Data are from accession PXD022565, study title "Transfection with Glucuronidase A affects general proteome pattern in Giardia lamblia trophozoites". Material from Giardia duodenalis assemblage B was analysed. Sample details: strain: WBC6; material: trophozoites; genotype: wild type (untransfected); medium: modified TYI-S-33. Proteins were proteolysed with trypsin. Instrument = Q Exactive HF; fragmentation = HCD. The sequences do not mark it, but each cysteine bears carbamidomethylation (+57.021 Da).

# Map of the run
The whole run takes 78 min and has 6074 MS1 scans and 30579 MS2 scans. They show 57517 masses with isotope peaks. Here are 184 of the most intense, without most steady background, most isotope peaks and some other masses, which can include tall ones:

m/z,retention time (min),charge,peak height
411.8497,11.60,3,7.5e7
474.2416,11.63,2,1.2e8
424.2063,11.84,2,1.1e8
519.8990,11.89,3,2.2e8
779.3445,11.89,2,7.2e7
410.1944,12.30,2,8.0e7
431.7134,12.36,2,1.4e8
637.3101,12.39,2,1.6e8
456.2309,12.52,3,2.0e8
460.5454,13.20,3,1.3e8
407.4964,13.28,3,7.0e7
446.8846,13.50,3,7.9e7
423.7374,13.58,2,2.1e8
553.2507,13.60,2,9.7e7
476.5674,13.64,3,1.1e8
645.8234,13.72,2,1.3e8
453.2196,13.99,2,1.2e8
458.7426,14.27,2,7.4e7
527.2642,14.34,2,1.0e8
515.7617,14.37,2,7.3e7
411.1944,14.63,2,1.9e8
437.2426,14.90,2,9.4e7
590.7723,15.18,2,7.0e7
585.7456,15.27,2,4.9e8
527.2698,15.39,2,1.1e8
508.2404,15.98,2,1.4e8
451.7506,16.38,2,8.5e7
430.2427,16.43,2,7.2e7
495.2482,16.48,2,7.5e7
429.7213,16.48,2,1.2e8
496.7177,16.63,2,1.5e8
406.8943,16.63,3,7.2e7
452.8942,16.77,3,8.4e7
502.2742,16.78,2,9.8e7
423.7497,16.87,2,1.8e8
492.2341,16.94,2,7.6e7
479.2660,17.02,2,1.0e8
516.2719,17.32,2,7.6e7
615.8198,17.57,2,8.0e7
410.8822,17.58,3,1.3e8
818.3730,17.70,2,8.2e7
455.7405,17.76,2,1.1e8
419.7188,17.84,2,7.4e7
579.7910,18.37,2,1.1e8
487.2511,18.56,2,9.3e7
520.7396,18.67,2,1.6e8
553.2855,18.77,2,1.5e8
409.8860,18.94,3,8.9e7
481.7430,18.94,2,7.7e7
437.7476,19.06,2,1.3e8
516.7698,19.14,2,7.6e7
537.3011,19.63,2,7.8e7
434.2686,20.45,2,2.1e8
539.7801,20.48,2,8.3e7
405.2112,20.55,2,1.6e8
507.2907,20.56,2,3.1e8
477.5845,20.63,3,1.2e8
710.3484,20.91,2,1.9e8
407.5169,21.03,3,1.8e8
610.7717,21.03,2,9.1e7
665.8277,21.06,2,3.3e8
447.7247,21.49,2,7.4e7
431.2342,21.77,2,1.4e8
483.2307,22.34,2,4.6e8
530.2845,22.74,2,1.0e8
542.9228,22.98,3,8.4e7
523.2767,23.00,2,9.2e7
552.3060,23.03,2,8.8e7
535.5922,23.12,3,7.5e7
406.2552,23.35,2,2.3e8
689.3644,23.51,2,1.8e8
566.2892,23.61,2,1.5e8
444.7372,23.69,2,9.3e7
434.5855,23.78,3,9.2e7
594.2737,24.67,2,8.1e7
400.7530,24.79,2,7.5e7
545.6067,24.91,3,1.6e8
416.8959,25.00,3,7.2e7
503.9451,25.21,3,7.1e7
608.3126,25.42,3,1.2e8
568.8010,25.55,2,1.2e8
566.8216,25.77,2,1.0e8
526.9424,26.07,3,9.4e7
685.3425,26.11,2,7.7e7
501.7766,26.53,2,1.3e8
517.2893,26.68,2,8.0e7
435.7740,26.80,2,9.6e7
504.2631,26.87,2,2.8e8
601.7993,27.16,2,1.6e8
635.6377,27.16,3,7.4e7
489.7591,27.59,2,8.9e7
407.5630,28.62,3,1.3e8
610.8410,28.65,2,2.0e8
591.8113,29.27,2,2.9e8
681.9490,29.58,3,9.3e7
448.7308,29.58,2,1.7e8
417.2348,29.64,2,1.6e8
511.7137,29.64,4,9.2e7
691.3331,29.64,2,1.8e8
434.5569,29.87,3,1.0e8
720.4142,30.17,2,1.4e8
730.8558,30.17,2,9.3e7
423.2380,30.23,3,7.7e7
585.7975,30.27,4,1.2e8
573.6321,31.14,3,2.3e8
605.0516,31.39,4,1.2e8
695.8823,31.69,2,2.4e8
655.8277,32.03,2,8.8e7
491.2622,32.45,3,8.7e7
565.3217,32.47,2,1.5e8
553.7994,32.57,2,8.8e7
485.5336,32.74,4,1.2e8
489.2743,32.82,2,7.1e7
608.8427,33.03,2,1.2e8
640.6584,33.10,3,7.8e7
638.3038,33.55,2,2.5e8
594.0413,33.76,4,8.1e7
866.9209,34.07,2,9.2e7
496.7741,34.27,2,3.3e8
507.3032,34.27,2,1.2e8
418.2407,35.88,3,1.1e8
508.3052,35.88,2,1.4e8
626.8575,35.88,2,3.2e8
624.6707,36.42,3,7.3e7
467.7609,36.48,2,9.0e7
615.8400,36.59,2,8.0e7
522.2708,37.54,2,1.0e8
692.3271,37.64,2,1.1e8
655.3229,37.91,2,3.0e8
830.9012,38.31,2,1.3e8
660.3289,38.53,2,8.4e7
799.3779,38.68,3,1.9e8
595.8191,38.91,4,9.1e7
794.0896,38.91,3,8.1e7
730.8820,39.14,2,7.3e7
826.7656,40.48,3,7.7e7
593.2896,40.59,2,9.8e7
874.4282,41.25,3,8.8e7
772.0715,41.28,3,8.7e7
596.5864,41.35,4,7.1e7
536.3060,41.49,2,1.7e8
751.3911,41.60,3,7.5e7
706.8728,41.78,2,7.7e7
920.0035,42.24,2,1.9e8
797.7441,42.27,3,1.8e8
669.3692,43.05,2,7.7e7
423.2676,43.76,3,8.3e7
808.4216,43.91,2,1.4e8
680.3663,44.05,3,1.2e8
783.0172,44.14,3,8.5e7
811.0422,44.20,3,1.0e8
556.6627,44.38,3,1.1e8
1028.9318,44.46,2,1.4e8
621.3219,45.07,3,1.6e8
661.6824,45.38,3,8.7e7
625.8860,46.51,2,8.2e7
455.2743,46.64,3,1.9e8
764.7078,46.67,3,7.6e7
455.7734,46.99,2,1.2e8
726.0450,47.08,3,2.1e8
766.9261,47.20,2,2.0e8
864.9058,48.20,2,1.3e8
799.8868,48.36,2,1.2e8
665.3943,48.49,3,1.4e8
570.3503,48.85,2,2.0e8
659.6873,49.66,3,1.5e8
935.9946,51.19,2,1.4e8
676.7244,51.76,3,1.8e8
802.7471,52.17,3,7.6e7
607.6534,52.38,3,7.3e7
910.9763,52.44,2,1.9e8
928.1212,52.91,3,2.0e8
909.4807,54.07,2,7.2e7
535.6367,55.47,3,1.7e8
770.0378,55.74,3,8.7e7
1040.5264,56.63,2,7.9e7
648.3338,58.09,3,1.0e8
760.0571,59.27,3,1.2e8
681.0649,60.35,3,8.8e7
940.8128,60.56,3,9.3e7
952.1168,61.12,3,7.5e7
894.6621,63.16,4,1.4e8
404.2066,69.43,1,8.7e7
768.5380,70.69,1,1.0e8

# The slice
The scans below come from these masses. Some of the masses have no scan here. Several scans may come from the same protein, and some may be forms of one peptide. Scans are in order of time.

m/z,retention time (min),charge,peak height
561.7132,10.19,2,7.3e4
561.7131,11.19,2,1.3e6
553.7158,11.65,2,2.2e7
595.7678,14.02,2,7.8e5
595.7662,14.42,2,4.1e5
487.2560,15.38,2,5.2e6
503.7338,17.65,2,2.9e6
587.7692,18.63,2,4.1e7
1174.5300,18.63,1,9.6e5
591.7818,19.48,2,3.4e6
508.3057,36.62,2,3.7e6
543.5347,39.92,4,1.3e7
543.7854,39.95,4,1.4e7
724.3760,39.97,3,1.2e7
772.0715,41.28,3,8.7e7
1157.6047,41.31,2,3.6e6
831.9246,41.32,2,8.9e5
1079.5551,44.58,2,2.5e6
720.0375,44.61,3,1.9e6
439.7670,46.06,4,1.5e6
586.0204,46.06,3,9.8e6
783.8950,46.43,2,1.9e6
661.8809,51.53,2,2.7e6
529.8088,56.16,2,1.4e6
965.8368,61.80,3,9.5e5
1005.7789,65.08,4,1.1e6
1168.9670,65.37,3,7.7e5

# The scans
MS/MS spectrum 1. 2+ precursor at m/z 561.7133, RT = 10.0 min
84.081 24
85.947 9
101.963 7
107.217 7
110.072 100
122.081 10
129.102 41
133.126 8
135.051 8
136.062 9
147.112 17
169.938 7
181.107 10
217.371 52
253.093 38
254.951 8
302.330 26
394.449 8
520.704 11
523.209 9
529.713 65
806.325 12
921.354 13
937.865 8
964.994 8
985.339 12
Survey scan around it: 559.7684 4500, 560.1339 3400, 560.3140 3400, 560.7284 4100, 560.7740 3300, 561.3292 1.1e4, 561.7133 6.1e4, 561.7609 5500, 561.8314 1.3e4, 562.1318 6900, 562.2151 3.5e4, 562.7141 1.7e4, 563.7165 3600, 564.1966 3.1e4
Proposed peptides: {"HDEAM[Oxidation]SCEK": "fairly confident, 90%"}
Fragment ions: imm. K-17 = 84.081 | imm. H = 110.072 | y1-18 = 129.102 | y1 = 147.112 | b2 = 253.093 | y4 = 523.209 | p-64^2 = 529.713

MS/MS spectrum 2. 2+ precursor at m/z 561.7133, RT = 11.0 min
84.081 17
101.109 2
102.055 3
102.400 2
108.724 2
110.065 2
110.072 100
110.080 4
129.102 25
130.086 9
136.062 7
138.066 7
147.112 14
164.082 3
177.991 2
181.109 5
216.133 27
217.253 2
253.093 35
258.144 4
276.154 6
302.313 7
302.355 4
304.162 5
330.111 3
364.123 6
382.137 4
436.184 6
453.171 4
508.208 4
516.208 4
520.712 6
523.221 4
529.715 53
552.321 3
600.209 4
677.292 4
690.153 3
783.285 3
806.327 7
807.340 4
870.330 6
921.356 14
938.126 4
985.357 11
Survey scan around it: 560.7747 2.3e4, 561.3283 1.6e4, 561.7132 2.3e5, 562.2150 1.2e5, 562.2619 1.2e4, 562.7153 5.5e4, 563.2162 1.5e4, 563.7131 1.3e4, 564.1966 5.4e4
Same precursor as scan 1. The peaks in common include scan 1's b2, y1 and y4.
Proposed peptides: {"HDEAM[Oxidation]SCEK": "confident, 99%"}
Fragment ions: imm. K-17 = 84.081 | imm. E = 102.055 | imm. H = 110.072 | y1-18 = 129.102 | y1-17 = 130.086 | y1 = 147.112 | b2 = 253.093 | y2-18 = 258.144 | y2 = 276.154 | b3-18 = 364.123 | b3 = 382.137 | y3 = 436.184 | b4 = 453.171 | y4 = 523.221 | p-64^2 = 529.715 | b5 = 600.209 | y6-64 = 677.292 | y7-64 = 806.327 | y7 = 870.330 | y8-64 = 921.356 | y8 = 985.357

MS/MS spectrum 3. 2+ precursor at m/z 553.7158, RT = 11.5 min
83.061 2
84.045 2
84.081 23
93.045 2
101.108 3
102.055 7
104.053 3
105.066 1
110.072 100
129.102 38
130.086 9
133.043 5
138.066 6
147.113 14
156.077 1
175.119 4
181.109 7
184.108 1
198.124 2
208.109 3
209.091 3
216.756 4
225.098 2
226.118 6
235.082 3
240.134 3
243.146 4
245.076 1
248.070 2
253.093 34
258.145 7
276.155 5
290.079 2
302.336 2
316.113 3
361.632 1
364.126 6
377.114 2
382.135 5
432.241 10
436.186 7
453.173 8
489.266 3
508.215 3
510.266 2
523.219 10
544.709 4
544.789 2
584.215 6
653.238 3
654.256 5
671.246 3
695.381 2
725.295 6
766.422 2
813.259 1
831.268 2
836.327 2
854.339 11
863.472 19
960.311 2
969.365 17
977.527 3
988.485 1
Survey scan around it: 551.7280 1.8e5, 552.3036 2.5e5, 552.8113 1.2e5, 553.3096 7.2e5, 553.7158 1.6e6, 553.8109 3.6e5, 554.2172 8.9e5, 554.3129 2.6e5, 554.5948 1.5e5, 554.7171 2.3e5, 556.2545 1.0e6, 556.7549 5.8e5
Relative to scan 1, this peptide measures about 16.00 Da lighter. Shared peaks include that scan's b2, y1 and y4.
Proposed peptides: {"HDEAMSCEK": "confident, 99%"}
Fragment ions: imm. E-18 = 84.045 | imm. K-17 = 84.081 | imm. K = 101.108 | imm. E = 102.055 | imm. M = 104.053 | imm. H = 110.072 | y1-18 = 129.102 | y1-17 = 130.086 | imm. C(cam) = 133.043 | y1 = 147.113 | a2 = 225.098 | b2-18 = 235.082 | internal-DE = 245.076 | internal-SC = 248.070 | b2 = 253.093 | y2-18 = 258.145 | y2 = 276.155 | internal-CE = 290.079 | internal-DEA = 316.113 | b3-18 = 364.126 | internal-SCE = 377.114 | b3 = 382.135 | y3 = 436.186 | b4 = 453.173 | y4 = 523.219 | p-18^2 = 544.709 | b5 = 584.215 | b6-18 = 653.238 | y5 = 654.256 | b6 = 671.246 | y6 = 725.295 | b7-18 = 813.259 | y7-18 = 836.327 | y7 = 854.339 | b8 = 960.311 | y8 = 969.365

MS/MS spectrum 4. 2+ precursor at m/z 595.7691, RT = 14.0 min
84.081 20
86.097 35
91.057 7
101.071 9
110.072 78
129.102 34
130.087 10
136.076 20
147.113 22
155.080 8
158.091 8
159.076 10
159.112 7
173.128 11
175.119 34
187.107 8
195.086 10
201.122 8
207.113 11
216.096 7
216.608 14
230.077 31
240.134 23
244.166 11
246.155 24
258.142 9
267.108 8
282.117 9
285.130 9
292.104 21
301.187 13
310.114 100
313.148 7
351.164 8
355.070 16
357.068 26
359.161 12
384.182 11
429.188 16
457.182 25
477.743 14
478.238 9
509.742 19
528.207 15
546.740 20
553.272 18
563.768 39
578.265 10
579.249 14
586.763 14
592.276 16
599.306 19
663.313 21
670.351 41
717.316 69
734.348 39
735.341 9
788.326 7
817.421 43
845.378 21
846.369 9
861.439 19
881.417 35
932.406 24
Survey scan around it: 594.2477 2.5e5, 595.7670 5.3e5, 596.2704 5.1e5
Proposed peptides: {"DGHFAAGSM[Oxidation]GPK": "confident, 99%"}
Fragment ions: imm. K-17 = 84.081 | imm. H = 110.072 | y1-18 = 129.102 | y1-17 = 130.087 | y1 = 147.113 | internal-AGS = 216.096 | y2 = 244.166 | a3 = 282.117 | b3-18 = 292.104 | y3 = 301.187 | b3 = 310.114 | y8-17^2 = 359.161 | a4 = 429.188 | b4 = 457.182 | y10-64^2 = 477.743 | y10^2 = 509.742 | p-64^2 = 563.768 | p-18^2 = 586.763 | y6 = 592.276 | y7 = 663.313 | y8-64 = 670.351 | y8-17 = 717.316 | y8 = 734.348 | y9-64 = 817.421 | y9 = 881.417

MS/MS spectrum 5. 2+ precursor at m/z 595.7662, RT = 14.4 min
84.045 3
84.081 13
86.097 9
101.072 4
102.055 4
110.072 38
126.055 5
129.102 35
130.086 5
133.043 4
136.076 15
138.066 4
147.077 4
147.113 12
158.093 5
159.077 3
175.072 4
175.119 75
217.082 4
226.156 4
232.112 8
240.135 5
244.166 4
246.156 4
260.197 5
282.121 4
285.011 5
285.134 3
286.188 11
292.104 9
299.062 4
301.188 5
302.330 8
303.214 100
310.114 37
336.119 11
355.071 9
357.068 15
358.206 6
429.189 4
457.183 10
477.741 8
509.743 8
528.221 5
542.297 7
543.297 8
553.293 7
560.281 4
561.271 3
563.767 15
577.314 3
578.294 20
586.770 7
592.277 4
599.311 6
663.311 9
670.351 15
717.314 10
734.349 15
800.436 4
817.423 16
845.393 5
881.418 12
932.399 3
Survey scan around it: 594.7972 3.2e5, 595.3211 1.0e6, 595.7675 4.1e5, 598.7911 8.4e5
Same precursor as scan 4 and at about the same time. The peaks in common include scan 4's y1, y2, y3, y6, y7, y8, y9 and y10^2.
Proposed peptides: {"DGHFAAGSM[Oxidation]GPK": "confident, 99%"}
Fragment ions: imm. K-17 = 84.081 | imm. H = 110.072 | y1-18 = 129.102 | y1-17 = 130.086 | y1 = 147.113 | y2-18 = 226.156 | y2 = 244.166 | a3 = 282.121 | b3-18 = 292.104 | y3 = 301.188 | b3 = 310.114 | a4 = 429.189 | b4 = 457.183 | y10-64^2 = 477.741 | y10^2 = 509.743 | b5 = 528.221 | p-64^2 = 563.767 | p-18^2 = 586.770 | y6 = 592.277 | y7-64 = 599.311 | y7 = 663.311 | y8-64 = 670.351 | y8-17 = 717.314 | y8 = 734.349 | y9-64 = 817.423 | y9 = 881.418

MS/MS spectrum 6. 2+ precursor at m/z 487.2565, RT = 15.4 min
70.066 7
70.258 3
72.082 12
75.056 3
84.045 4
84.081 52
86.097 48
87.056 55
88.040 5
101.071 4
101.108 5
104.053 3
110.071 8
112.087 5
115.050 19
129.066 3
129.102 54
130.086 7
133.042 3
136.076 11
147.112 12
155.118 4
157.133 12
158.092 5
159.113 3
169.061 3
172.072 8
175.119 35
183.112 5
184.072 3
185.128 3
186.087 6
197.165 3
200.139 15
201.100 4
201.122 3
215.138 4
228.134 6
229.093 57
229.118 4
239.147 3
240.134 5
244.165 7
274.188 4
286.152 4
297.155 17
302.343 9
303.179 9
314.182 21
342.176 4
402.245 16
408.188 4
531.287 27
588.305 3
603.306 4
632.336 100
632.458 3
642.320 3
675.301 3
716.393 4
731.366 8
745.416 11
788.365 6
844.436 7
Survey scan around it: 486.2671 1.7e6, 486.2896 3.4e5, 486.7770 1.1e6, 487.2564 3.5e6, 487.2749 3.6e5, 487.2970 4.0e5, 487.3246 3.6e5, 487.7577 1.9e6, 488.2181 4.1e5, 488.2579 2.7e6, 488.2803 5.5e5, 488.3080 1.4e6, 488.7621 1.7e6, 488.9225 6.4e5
Proposed peptides: {"GGNITEVQR": "confident, 99%"}
Fragment ions: imm. V = 72.082 | imm. E-18 = 84.045 | imm. L/I = 86.097 | a2 = 87.056 | imm. Q = 101.071 | imm. R-17 = 112.087 | b2 = 115.050 | y1-17 = 158.092 | internal-GN = 172.072 | y1 = 175.119 | internal-NI-28 = 200.139 | a3 = 201.100 | internal-EV-28 = 201.122 | internal-IT = 215.138 | internal-NI = 228.134 | b3 = 229.093 | internal-EV = 229.118 | y2-17 = 286.152 | y2 = 303.179 | a4 = 314.182 | b4 = 342.176 | y3 = 402.245 | y4 = 531.287 | y5 = 632.336 | y6 = 745.416

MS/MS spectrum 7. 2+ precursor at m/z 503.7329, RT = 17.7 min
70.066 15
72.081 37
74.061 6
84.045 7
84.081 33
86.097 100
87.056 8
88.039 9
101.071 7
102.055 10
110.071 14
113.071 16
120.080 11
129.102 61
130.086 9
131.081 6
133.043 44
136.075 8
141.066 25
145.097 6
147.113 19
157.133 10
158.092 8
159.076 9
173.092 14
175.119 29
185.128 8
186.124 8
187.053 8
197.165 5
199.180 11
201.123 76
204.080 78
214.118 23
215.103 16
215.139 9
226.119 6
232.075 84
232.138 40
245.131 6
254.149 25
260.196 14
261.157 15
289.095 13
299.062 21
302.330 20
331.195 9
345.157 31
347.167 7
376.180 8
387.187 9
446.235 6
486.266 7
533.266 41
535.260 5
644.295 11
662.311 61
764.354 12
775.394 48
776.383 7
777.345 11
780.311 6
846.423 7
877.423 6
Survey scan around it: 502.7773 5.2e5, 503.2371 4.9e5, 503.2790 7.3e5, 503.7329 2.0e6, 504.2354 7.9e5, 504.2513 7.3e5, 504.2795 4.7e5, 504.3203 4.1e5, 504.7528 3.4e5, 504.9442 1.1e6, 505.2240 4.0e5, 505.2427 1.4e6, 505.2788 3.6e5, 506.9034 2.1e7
Proposed peptides: {"CAIESVDGR": "confident, 99%"}
Fragment ions: imm. V = 72.081 | imm. E-18 = 84.045 | imm. L/I = 86.097 | imm. D = 88.039 | imm. E = 102.055 | a1 = 133.043 | internal-AI-28 = 157.133 | y1-17 = 158.092 | y1 = 175.119 | internal-AI = 185.128 | a2 = 204.080 | internal-VD = 215.103 | b2 = 232.075 | y2 = 232.138 | b3 = 345.157 | y3 = 347.167 | y4 = 446.235 | y5 = 533.266 | y6-18 = 644.295 | y6 = 662.311 | y7 = 775.394 | y8 = 846.423

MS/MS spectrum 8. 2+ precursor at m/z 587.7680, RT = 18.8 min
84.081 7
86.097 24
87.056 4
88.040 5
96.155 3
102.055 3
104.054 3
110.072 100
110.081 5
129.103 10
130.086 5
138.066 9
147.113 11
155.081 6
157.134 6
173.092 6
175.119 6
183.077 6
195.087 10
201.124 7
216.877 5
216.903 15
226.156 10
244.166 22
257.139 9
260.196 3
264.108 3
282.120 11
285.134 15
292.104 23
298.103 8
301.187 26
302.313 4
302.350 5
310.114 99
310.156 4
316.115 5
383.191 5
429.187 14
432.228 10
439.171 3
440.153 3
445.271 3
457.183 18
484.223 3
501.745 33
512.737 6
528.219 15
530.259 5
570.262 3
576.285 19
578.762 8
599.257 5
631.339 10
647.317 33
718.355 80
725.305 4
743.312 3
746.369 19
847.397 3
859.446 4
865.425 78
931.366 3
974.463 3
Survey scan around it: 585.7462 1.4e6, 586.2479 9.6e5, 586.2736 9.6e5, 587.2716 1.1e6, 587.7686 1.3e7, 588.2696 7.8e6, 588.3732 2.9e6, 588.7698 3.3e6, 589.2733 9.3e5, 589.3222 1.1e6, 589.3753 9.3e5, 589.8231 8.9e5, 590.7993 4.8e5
Compared with scan 5, the neutral mass is about 16.00 Da lighter. Recurring here: scan 5's b3, b4, b5, y1, y2 and y3. Moved by the same mass, divided by the ion's charge: scan 5's y6 to 576.285, y7 to 647.317, y8 to 718.355, y9 to 865.425, y10^2 to 501.745.
Proposed peptides: {"DGHFAAGSMGPK": "confident, 99%"}
Fragment ions: imm. K-17 = 84.081 | a1 = 88.040 | imm. M = 104.054 | imm. H = 110.072 | y1-18 = 129.103 | y1-17 = 130.086 | y1 = 147.113 | internal-GP = 155.081 | internal-GH = 195.087 | y2-18 = 226.156 | y2 = 244.166 | internal-HF-28 = 257.139 | a3 = 282.120 | internal-HF = 285.134 | b3-18 = 292.104 | y3 = 301.187 | b3 = 310.114 | a4 = 429.187 | y4 = 432.228 | b4-18 = 439.171 | b4 = 457.183 | y10^2 = 501.745 | b5 = 528.219 | y11^2 = 530.259 | y6 = 576.285 | p-18^2 = 578.762 | b6 = 599.257 | y7 = 647.317 | y8 = 718.355 | b8-18 = 725.305 | b8 = 743.312 | y9 = 865.425 | b10 = 931.366

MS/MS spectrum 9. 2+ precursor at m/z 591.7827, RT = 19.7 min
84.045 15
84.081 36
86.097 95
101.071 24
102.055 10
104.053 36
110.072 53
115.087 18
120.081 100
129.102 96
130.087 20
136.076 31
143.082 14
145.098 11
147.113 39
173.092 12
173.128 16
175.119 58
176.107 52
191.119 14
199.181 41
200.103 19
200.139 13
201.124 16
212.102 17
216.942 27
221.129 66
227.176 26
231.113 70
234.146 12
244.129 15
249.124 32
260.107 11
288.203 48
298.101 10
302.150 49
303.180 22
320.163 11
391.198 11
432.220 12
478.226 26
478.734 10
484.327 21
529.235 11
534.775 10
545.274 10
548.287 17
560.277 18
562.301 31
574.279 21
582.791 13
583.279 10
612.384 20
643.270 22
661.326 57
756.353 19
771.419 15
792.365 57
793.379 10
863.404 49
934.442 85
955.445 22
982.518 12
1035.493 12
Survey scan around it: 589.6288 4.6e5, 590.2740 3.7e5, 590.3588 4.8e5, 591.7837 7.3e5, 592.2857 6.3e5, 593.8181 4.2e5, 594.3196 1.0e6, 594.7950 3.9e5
Proposed peptides: {"FTAAMTQEQR": "confident, 99%"}
Fragment ions: imm. E-18 = 84.045 | imm. Q = 101.071 | imm. E = 102.055 | imm. M = 104.053 | internal-AA-28 = 115.087 | imm. F = 120.081 | internal-AA = 143.082 | internal-TA-28 = 145.098 | internal-TA = 173.092 | y1 = 175.119 | a2 = 221.129 | b2-18 = 231.113 | internal-TAA = 244.129 | b2 = 249.124 | b3-18 = 302.150 | y2 = 303.180 | b3 = 320.163 | b4 = 391.198 | y3 = 432.220 | y4 = 560.277 | y5 = 661.326 | y6 = 792.365 | y7 = 863.404 | y8 = 934.442 | y9 = 1035.493

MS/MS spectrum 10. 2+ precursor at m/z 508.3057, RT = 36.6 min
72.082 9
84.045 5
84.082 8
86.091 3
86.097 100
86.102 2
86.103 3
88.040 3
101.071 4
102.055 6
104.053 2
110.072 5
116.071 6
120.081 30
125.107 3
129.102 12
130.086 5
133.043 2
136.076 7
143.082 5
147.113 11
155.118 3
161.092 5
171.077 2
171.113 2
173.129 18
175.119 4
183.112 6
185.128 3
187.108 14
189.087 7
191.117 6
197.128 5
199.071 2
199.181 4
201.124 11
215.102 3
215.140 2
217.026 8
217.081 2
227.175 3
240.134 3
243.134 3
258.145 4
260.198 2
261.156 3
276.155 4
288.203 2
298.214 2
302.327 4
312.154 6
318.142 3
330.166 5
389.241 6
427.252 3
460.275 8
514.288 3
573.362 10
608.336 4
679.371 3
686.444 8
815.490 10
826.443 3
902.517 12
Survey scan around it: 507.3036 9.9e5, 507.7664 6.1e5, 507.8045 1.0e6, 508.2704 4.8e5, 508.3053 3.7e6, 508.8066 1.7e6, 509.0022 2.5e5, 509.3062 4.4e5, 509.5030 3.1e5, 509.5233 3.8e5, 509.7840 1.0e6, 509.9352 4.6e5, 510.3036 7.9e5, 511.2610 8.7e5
Proposed peptides: {"LSEILALEK": "confident, 99%"}
Fragment ions: imm. E-18 = 84.045 | imm. K-17 = 84.082 | imm. L/I = 86.097 | imm. E = 102.055 | y1-18 = 129.102 | y1-17 = 130.086 | y1 = 147.113 | a2 = 173.129 | b2-18 = 183.112 | internal-LA = 185.128 | internal-SE-28 = 189.087 | internal-SE-18 = 199.071 | internal-IL-28 = 199.181 | b2 = 201.124 | internal-EI-28 = 215.140 | internal-SE = 217.081 | internal-IL = 227.175 | internal-EI = 243.134 | y2-18 = 258.145 | y2 = 276.155 | internal-ILA = 298.214 | b3-18 = 312.154 | b3 = 330.166 | y3 = 389.241 | internal-EILA = 427.252 | y4 = 460.275 | y5 = 573.362 | y6 = 686.444 | y7 = 815.490 | y8 = 902.517

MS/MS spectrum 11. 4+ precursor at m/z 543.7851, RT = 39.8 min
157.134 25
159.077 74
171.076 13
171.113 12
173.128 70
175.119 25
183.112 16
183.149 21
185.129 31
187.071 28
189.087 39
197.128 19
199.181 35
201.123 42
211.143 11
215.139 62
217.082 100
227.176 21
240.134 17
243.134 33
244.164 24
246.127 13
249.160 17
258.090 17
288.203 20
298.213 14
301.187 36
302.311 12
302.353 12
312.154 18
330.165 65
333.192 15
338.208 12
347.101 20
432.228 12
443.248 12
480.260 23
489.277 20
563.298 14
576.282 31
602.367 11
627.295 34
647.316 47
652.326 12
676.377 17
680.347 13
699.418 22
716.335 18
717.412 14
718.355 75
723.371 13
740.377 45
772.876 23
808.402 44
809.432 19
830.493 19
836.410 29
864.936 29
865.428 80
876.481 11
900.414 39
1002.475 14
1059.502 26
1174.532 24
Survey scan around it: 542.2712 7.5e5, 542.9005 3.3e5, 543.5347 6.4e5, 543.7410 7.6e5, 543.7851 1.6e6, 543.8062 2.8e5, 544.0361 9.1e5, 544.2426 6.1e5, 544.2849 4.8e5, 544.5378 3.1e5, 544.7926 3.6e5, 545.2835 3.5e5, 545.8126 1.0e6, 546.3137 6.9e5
Proposed peptides: {"LSEILALEKDGHFAAGSMGPK at M+1": "confident, 99%"}
Fragment ions: a2 = 173.128 | b2-18 = 183.112 | b2 = 201.123 | y2 = 244.164 | internal-ILA = 298.213 | y3 = 301.187 | b3-18 = 312.154 | b3 = 330.165 | y4 = 432.228 | b4 = 443.248 | y6 = 576.282 | y7 = 647.316 | y14^2 = 716.335 | y8 = 718.355 | y15^2 = 772.876 | y16^2 = 808.402 | y17^2 = 864.936 | y9 = 865.428 | y10 = 1002.475 | y11 = 1059.502 | y12 = 1174.532

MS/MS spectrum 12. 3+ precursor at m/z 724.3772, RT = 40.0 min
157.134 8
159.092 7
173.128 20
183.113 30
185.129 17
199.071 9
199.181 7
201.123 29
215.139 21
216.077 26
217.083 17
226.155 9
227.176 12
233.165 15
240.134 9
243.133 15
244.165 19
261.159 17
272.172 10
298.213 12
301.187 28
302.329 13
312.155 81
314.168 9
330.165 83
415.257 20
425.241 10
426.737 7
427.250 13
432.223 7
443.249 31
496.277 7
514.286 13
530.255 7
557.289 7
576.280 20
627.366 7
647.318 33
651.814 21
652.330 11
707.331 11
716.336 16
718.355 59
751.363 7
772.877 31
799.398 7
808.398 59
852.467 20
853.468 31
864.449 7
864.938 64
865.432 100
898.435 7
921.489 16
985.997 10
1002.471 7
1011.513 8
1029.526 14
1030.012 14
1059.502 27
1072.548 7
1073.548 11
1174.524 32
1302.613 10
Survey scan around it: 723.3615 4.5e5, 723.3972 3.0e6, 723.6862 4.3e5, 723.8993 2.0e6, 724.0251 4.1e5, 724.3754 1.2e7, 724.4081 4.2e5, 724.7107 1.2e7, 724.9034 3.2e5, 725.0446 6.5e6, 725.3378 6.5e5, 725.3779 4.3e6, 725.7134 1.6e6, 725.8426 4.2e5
Against scan 8, this peptide measures about 996.59 Da heavier. Recurring here: scan 8's y2, y3, y4, y6, y7, y8, y9 and y11^2.
Proposed peptides: {"LSEILALEKDGHFAAGSMGPK": "confident, 99%"}
Fragment ions: internal-LA-28 = 157.134 | a2 = 173.128 | b2-18 = 183.113 | internal-LA = 185.129 | internal-SE-18 = 199.071 | internal-IL-28 = 199.181 | b2 = 201.123 | internal-EI-28 = 215.139 | internal-SE = 217.083 | y2-18 = 226.155 | internal-IL = 227.176 | internal-EI = 243.133 | y2 = 244.165 | internal-ILA = 298.213 | y3 = 301.187 | b3-18 = 312.155 | internal-ALE = 314.168 | b3 = 330.165 | a4 = 415.257 | b4-18 = 425.241 | y4 = 432.223 | b4 = 443.249 | y11^2 = 530.255 | y6 = 576.280 | b6 = 627.366 | y7 = 647.318 | y13^2 = 651.814 | y14-18^2 = 707.331 | y14^2 = 716.336 | y8 = 718.355 | y15^2 = 772.877 | y16-18^2 = 799.398 | y16^2 = 808.398 | y17^2 = 864.938 | y9 = 865.432 | y18^2 = 921.489 | y19^2 = 985.997 | y10 = 1002.471 | y20^2 = 1029.526 | y11 = 1059.502 | y12 = 1174.524 | y13 = 1302.613

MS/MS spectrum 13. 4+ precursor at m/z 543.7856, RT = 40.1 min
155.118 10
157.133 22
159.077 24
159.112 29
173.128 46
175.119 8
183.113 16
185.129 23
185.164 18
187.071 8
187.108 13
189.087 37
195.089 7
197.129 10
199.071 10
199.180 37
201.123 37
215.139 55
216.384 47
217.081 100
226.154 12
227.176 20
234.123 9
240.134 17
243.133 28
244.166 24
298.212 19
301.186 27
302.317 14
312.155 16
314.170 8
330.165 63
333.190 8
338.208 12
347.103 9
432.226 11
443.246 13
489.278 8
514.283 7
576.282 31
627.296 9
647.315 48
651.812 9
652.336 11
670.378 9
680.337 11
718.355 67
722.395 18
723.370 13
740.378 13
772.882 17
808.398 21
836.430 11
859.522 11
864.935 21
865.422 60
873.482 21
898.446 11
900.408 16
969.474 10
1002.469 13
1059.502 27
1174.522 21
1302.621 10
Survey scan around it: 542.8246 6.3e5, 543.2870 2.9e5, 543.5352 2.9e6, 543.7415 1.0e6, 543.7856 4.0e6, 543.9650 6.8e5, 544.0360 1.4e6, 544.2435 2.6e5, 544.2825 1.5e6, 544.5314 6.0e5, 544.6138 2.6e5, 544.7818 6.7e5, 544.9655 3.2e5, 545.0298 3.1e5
Proposed peptides: {"LSEILALEKDGHFAAGSMGPK at M+1": "confident, 99%"}
Fragment ions: internal-LA-28 = 157.133 | a2 = 173.128 | b2-18 = 183.113 | internal-LA = 185.129 | internal-SE-28 = 189.087 | internal-GH = 195.089 | internal-SE-18 = 199.071 | internal-IL-28 = 199.180 | b2 = 201.123 | internal-EI-28 = 215.139 | internal-SE = 217.081 | y2-18 = 226.154 | internal-IL = 227.176 | internal-EI = 243.133 | y2 = 244.166 | internal-ILA = 298.212 | y3 = 301.186 | b3-18 = 312.155 | internal-ALE = 314.170 | b3 = 330.165 | y4 = 432.226 | b4 = 443.246 | y6 = 576.282 | y7 = 647.315 | y13^2 = 651.812 | y8 = 718.355 | y15^2 = 772.882 | y16^2 = 808.398 | y17^2 = 864.935 | y9 = 865.422 | y10 = 1002.469 | y11 = 1059.502 | y12 = 1174.522 | y13 = 1302.621

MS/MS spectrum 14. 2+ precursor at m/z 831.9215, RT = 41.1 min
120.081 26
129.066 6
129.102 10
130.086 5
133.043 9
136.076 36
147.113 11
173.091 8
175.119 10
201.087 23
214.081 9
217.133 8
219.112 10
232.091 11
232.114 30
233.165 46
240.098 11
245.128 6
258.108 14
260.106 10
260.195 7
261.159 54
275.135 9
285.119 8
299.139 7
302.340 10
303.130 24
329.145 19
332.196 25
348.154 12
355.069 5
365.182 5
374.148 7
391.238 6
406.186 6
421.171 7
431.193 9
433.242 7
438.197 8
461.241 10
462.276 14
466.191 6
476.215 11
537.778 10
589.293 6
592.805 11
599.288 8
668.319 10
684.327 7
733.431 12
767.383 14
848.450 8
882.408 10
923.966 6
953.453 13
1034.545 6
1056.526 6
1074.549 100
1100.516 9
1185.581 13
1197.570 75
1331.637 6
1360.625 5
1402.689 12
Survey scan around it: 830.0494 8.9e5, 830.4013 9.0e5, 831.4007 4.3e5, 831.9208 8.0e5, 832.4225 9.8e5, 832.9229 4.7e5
Proposed peptides: {"IFAEQPEDGTIAMLK": "confident, 99%"}
Fragment ions: imm. F = 120.081 | y1-18 = 129.102 | y1-17 = 130.086 | y1 = 147.113 | internal-AE-28 = 173.091 | internal-AE = 201.087 | internal-FA = 219.112 | a2 = 233.165 | internal-EQ-18 = 240.098 | internal-EQ = 258.108 | y2 = 260.195 | b2 = 261.159 | internal-AEQ = 329.145 | b3 = 332.196 | internal-FAE = 348.154 | y3 = 391.238 | a4 = 433.242 | b4 = 461.241 | y4 = 462.276 | internal-FAEQ = 476.215 | y10^2 = 537.778 | b5 = 589.293 | y11-18^2 = 592.805 | y7 = 733.431 | y8 = 848.450 | y10-18 = 1056.526 | y10 = 1074.549 | y11-17 = 1185.581 | y12 = 1331.637 | y13 = 1402.689

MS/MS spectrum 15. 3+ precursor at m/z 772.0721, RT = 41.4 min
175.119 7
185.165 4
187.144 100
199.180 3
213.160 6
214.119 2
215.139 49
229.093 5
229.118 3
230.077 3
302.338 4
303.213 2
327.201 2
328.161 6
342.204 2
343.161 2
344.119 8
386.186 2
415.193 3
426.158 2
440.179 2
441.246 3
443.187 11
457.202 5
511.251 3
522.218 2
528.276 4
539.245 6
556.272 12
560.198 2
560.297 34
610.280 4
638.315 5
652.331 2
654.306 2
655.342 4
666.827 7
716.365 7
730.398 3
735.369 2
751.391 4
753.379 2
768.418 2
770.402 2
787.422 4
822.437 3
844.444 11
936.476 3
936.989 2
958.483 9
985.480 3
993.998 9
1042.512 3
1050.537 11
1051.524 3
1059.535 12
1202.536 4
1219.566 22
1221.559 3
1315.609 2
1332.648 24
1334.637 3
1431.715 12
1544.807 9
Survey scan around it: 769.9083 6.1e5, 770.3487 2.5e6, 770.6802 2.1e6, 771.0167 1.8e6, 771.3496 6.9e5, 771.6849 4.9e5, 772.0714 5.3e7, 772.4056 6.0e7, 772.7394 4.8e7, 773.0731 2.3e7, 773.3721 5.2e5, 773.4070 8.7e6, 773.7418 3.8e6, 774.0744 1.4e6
Proposed peptides: {"TLIDNNVLVICTNGGGIPCKR": "confident, 99%"}
Fragment ions: y1 = 175.119 | internal-VL-28 = 185.165 | a2 = 187.144 | internal-VL = 213.160 | internal-NV = 214.119 | b2 = 215.139 | internal-NN = 229.093 | internal-ID = 229.118 | internal-DN = 230.077 | y2 = 303.213 | internal-NVL = 327.201 | internal-NNV = 328.161 | internal-LID = 342.204 | internal-IDN = 343.161 | internal-DNN = 344.119 | internal-PCK = 386.186 | internal-NNVL = 441.246 | internal-DNNV = 443.187 | internal-IDNN = 457.202 | y4 = 560.297 | y11^2 = 610.280 | b6-17 = 654.306 | y12^2 = 666.827 | y13^2 = 716.365 | y6 = 730.398 | b7-17 = 753.379 | b7 = 770.402 | y7 = 787.422 | y15^2 = 822.437 | y8 = 844.444 | y17^2 = 936.476 | y9 = 958.483 | y18-17^2 = 985.480 | y18^2 = 993.998 | y10-17 = 1042.512 | y19^2 = 1050.537 | y10 = 1059.535 | y11-17 = 1202.536 | y11 = 1219.566 | y12 = 1332.648 | y13 = 1431.715 | y14 = 1544.807

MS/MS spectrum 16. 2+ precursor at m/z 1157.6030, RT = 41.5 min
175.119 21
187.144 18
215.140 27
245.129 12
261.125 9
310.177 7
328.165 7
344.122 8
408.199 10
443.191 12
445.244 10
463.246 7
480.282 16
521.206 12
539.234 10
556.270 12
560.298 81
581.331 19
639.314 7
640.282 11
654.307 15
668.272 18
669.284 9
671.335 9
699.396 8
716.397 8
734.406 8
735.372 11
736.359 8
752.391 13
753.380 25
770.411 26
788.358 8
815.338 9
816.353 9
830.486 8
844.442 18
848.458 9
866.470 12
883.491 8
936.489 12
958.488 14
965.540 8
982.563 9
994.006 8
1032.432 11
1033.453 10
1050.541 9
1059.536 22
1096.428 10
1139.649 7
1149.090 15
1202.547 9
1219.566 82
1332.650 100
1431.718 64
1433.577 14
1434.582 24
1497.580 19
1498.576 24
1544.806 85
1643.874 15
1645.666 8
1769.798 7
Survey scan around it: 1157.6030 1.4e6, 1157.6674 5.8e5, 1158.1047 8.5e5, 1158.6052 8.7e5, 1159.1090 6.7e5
The same neutral mass as scan 15, in a different charge state and at about the same time. Recurring here: scan 15's y10, y11, y12, y13, y14, y17^2, y18^2 and y19^2.
Proposed peptides: {"TLIDNNVLVICTNGGGIPCKR": "confident, 99%"}
Fragment ions: y1 = 175.119 | a2 = 187.144 | b2 = 215.140 | internal-NNV = 328.165 | internal-DNN = 344.122 | internal-DNNV = 443.191 | y3 = 463.246 | y4 = 560.298 | b6-17 = 654.307 | b6 = 671.335 | b7-18 = 752.391 | b7-17 = 753.380 | b7 = 770.411 | y8 = 844.442 | b8-17 = 866.470 | b8 = 883.491 | y17^2 = 936.489 | y9 = 958.488 | b9-17 = 965.540 | b9 = 982.563 | y18^2 = 994.006 | y19^2 = 1050.541 | y10 = 1059.536 | p-17^2 = 1149.090 | y11-17 = 1202.547 | y11 = 1219.566 | y12 = 1332.650 | y13 = 1431.718 | y14 = 1544.806 | y15 = 1643.874

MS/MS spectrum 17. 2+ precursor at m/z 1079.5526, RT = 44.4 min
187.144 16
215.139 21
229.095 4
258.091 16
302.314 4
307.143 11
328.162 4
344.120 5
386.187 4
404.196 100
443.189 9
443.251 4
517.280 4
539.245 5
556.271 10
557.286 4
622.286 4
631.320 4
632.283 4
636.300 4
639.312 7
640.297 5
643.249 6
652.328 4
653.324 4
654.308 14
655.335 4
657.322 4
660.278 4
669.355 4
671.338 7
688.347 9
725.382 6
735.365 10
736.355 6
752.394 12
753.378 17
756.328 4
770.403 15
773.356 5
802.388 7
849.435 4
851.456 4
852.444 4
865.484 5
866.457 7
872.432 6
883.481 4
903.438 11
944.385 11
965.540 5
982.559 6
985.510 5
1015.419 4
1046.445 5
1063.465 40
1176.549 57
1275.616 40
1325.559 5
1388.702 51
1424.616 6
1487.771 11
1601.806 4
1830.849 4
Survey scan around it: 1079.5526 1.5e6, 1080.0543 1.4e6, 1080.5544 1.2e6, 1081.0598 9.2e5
Against scan 16, this peptide measures about 156.10 Da lighter. The peaks in common include scan 16's b2, b6, b7, b8 and b9. Shifted by that mass: scan 16's y3 to 307.143 (y2 here), y4 to 404.196 (y3 here), y8 to 688.347 (y7 here), y9 to 802.388 (y8 here), y10 to 903.438 (y9 here).
Proposed peptides: {"TLIDNNVLVICTNGGGIPCK": "confident, 99%"}
Fragment ions: a2 = 187.144 | b2 = 215.139 | internal-NN = 229.095 | internal-PC = 258.091 | y2 = 307.143 | internal-NNV = 328.162 | internal-DNN = 344.120 | y3-18 = 386.187 | y3 = 404.196 | internal-DNNV = 443.189 | b4 = 443.251 | y4 = 517.280 | b5 = 557.286 | y6 = 631.320 | b6-18 = 653.324 | b6-17 = 654.308 | b6 = 671.338 | y7 = 688.347 | b7-18 = 752.394 | b7-17 = 753.378 | b7 = 770.403 | y8 = 802.388 | y16-18^2 = 849.435 | b8-18 = 865.484 | b8-17 = 866.457 | b8 = 883.481 | y9 = 903.438 | b9-17 = 965.540 | b9 = 982.559 | y10-17 = 1046.445 | y10 = 1063.465 | y11 = 1176.549 | y12 = 1275.616 | y13 = 1388.702 | y14 = 1487.771 | y15 = 1601.806

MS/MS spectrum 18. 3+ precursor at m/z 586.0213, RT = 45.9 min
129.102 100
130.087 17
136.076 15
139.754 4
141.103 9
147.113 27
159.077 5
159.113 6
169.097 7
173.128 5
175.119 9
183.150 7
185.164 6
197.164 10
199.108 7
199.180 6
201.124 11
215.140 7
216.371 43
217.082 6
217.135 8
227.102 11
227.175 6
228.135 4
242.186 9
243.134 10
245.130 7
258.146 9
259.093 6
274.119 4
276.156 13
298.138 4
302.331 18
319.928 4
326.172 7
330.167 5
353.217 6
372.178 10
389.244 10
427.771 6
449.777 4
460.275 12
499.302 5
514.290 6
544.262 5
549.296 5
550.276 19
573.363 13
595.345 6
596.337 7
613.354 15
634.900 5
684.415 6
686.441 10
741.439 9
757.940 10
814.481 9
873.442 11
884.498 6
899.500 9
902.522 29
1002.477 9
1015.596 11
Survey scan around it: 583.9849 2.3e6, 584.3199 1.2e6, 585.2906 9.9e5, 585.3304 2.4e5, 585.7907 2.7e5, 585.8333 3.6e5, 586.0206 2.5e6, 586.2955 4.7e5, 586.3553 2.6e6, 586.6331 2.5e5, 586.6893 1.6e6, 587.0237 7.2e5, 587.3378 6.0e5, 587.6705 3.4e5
Relative to scan 10, the neutral mass is about 740.45 Da heavier. Shared peaks include that scan's y1, y2, y3, y4, y5, y6 and y8.
Proposed peptides: {"KLEEIKLSEILALEK": "confident, 99%"}
Fragment ions: y1-18 = 129.102 | y1-17 = 130.087 | y1 = 147.113 | b2 = 242.186 | y2-18 = 258.146 | y2 = 276.156 | internal-LSE = 330.167 | b3-18 = 353.217 | internal-LEE = 372.178 | y3 = 389.244 | b7^2 = 427.771 | y4 = 460.275 | y9-18^2 = 499.302 | y5 = 573.363 | b5-18 = 595.345 | b5-17 = 596.337 | b5 = 613.354 | b12^2 = 684.415 | y6 = 686.441 | b6 = 741.439 | y13^2 = 757.940 | y14^2 = 814.481 | y8-18 = 884.498 | y8 = 902.522 | y9 = 1015.596

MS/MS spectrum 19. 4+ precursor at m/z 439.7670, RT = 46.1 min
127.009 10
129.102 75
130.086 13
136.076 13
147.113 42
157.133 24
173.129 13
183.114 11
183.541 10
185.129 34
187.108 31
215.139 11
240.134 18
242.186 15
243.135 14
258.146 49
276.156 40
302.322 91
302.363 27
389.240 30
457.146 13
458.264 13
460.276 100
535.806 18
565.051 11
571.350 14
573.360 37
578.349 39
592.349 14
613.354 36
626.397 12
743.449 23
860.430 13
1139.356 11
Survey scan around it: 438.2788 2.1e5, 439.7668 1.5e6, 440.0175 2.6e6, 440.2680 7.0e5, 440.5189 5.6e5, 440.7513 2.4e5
The same neutral mass as scan 18, at another charge and at about the same time. Shared peaks include scan 18's b2, b5, y1, y2, y3, y4 and y5.
Proposed peptides: {"KLEEIKLSEILALEK": "confident, 99%"}
Fragment ions: y1-18 = 129.102 | y1-17 = 130.086 | y1 = 147.113 | internal-LA-28 = 157.133 | internal-LA = 185.129 | internal-LE-28 = 215.139 | b2 = 242.186 | internal-LE = 243.135 | y2-18 = 258.146 | y2 = 276.156 | y3 = 389.240 | y4 = 460.276 | b9^2 = 535.806 | y5 = 573.360 | b10^2 = 592.349 | b5 = 613.354

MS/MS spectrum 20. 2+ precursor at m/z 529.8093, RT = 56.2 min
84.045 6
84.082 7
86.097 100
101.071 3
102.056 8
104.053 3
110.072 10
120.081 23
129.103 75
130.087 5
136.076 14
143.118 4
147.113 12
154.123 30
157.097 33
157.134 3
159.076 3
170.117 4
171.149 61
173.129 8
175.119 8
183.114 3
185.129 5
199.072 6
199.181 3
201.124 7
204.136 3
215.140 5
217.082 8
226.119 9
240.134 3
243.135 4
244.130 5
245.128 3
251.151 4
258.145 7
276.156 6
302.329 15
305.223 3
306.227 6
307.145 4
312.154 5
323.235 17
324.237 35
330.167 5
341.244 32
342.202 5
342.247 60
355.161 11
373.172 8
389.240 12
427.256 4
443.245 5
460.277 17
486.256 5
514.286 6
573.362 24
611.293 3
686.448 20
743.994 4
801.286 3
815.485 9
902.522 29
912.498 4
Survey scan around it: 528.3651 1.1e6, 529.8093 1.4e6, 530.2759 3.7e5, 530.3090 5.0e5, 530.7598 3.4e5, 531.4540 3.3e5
Compared with scan 10, this peptide measures about 43.01 Da heavier. The peaks in common include that scan's y1, y2, y3, y4, y5, y6, y7 and y8. Shifted by that mass: that scan's b2 to 244.130, b3 to 373.172.
Proposed peptides: {"[Carbamyl]-LSEILALEK": "fairly confident, 90%"}
Fragment ions: imm. E-18 = 84.045 | imm. K-17 = 84.082 | imm. L/I = 86.097 | imm. E = 102.056 | a1 = 129.103 | y1-17 = 130.087 | y1 = 147.113 | b1 = 157.097 | internal-LA-28 = 157.134 | internal-LA = 185.129 | internal-SE-18 = 199.072 | internal-EI-28 = 215.140 | internal-SE = 217.082 | b2-18 = 226.119 | internal-EI = 243.135 | b2 = 244.130 | y2-18 = 258.145 | y2 = 276.156 | internal-SEI-18 = 312.154 | internal-SEI = 330.167 | b3-18 = 355.161 | b3 = 373.172 | y3 = 389.240 | internal-EILA = 427.256 | y4 = 460.277 | b4 = 486.256 | y5 = 573.362 | y6 = 686.448 | y7 = 815.485 | y8 = 902.522 | b8 = 912.498

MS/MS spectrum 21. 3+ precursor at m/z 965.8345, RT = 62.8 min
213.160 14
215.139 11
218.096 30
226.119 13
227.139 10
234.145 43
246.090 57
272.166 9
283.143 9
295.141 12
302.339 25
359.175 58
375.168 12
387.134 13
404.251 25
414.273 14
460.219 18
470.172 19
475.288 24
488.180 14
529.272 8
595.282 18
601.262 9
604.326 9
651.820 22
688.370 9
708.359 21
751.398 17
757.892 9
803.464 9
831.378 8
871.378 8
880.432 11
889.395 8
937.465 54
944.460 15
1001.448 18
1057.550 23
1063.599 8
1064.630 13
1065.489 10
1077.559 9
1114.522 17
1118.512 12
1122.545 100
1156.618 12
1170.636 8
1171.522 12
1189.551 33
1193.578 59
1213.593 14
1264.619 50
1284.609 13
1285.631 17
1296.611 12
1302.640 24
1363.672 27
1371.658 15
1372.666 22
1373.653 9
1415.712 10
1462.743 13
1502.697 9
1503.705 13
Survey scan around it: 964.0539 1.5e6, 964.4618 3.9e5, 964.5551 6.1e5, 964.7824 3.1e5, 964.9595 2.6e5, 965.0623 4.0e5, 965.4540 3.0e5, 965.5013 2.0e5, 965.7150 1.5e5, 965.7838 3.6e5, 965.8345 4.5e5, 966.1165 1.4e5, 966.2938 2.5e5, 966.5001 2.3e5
Proposed peptides: unknown

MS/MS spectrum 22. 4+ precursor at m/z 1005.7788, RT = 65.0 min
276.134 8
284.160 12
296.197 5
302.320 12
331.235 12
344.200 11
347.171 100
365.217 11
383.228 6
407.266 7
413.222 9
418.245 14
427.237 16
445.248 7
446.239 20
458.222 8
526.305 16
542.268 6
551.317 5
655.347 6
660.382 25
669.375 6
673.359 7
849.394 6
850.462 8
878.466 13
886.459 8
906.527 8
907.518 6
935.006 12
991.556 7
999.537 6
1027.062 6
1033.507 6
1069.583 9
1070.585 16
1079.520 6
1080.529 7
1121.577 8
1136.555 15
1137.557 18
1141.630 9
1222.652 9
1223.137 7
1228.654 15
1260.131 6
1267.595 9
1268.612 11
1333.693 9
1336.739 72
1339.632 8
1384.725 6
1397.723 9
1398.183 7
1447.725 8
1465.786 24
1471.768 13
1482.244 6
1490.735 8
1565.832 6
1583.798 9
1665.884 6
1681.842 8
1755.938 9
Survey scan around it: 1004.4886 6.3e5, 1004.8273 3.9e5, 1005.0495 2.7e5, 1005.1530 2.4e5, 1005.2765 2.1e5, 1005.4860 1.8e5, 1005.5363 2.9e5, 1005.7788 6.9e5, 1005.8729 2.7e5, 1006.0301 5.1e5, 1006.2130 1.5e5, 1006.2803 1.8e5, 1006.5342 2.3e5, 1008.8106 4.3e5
Proposed peptides: no reliable match

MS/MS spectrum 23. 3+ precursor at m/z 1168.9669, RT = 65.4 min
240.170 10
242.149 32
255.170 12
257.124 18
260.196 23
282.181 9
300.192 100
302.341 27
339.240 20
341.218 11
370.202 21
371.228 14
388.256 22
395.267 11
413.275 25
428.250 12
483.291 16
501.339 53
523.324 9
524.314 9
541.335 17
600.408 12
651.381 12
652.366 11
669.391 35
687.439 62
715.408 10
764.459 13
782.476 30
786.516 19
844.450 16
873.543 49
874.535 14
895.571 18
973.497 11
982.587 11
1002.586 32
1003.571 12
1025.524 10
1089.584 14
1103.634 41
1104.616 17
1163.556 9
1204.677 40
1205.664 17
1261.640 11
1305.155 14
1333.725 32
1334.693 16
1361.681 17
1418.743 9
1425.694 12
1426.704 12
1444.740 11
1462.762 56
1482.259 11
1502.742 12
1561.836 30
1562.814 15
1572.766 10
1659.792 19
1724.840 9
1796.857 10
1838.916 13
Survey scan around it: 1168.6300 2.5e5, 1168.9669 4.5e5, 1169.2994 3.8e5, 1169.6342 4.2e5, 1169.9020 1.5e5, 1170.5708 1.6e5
Proposed peptides: {"SLVLQQIISSEEPLKNYVEETTESVSVLQLK at M+1": "confident, 98%"}
Fragment ions: internal-LQ = 242.149 | internal-QQ = 257.124 | y2 = 260.196 | b3-18 = 282.181 | b3 = 300.192 | internal-PLK = 339.240 | internal-VLQ = 341.218 | y3-17 = 371.228 | y3 = 388.256 | b4-18 = 395.267 | b4 = 413.275 | internal-SVLQ = 428.250 | internal-LQQI = 483.291 | y4 = 501.339 | b5-18 = 523.324 | b5-17 = 524.314 | b5 = 541.335 | y5 = 600.408 | b6-18 = 651.381 | b6-17 = 652.366 | b6 = 669.391 | y6 = 687.439 | b7-18 = 764.459 | b7 = 782.476 | y7 = 786.516 | y8 = 873.543 | b8 = 895.571 | b9 = 982.587 | y9 = 1002.586 | y10 = 1103.634 | y11 = 1204.677 | y22^2 = 1261.640 | y23^2 = 1305.155 | y12 = 1333.725 | y24^2 = 1361.681 | y13-18 = 1444.740 | y13 = 1462.762 | y26^2 = 1482.259 | y14 = 1561.836 | y16 = 1838.916

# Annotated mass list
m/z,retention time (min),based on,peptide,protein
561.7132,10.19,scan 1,HDEAM[Oxidation]SCEK,-
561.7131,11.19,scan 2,HDEAM[Oxidation]SCEK,-
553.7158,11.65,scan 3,HDEAMSCEK,-
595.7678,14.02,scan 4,DGHFAAGSM[Oxidation]GPK,Carbamate kinase (A0A132NV88)
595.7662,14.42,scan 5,DGHFAAGSM[Oxidation]GPK,Carbamate kinase (A0A132NV88)
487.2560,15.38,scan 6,GGNITEVQR,-
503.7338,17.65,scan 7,CAIESVDGR,Alpha-18 giardin (A0A132NTT7)
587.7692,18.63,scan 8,DGHFAAGSMGPK,Carbamate kinase (A0A132NV88)
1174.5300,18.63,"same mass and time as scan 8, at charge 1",DGHFAAGSMGPK,Carbamate kinase (A0A132NV88)
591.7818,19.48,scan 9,FTAAMTQEQR,Alpha-18 giardin (A0A132NTT7)
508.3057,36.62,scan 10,LSEILALEK,Carbamate kinase (A0A132NV88)
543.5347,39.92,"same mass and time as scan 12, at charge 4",LSEILALEKDGHFAAGSMGPK,Carbamate kinase (A0A132NV88)
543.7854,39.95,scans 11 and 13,LSEILALEKDGHFAAGSMGPK at M+1,Carbamate kinase (A0A132NV88)
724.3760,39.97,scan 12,LSEILALEKDGHFAAGSMGPK,Carbamate kinase (A0A132NV88)
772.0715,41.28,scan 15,TLIDNNVLVICTNGGGIPCKR,Carbamate kinase (A0A132NV88)
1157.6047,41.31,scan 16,TLIDNNVLVICTNGGGIPCKR,Carbamate kinase (A0A132NV88)
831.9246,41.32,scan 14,IFAEQPEDGTIAMLK,-
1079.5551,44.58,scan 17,TLIDNNVLVICTNGGGIPCK,Carbamate kinase (A0A132NV88)
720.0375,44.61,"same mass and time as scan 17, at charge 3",TLIDNNVLVICTNGGGIPCK,Carbamate kinase (A0A132NV88)
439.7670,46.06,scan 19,KLEEIKLSEILALEK,Carbamate kinase (A0A132NV88)
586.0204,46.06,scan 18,KLEEIKLSEILALEK,Carbamate kinase (A0A132NV88)
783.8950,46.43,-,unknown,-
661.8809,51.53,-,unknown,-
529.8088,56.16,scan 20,[Carbamyl]-LSEILALEK,Carbamate kinase (A0A132NV88)
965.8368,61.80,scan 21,unknown,-
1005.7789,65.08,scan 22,unknown,-
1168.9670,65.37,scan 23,SLVLQQIISSEEPLKNYVEETTESVSVLQLK at M+1,-

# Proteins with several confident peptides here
- Scans 4, 5, 8, 10, 11, 12, 13, 15, 16, 17, 18, 19 and 20: 6 peptides of Carbamate kinase (QR46_2054, A0A132NV88). These scans cover residues 223-243 and 293-319 of its 357 residues.
- Scans 7 and 9: 2 peptides of Alpha-18 giardin (QR46_2496, A0A132NTT7). These scans cover residues 22-31 and 158-166 of its 286 residues.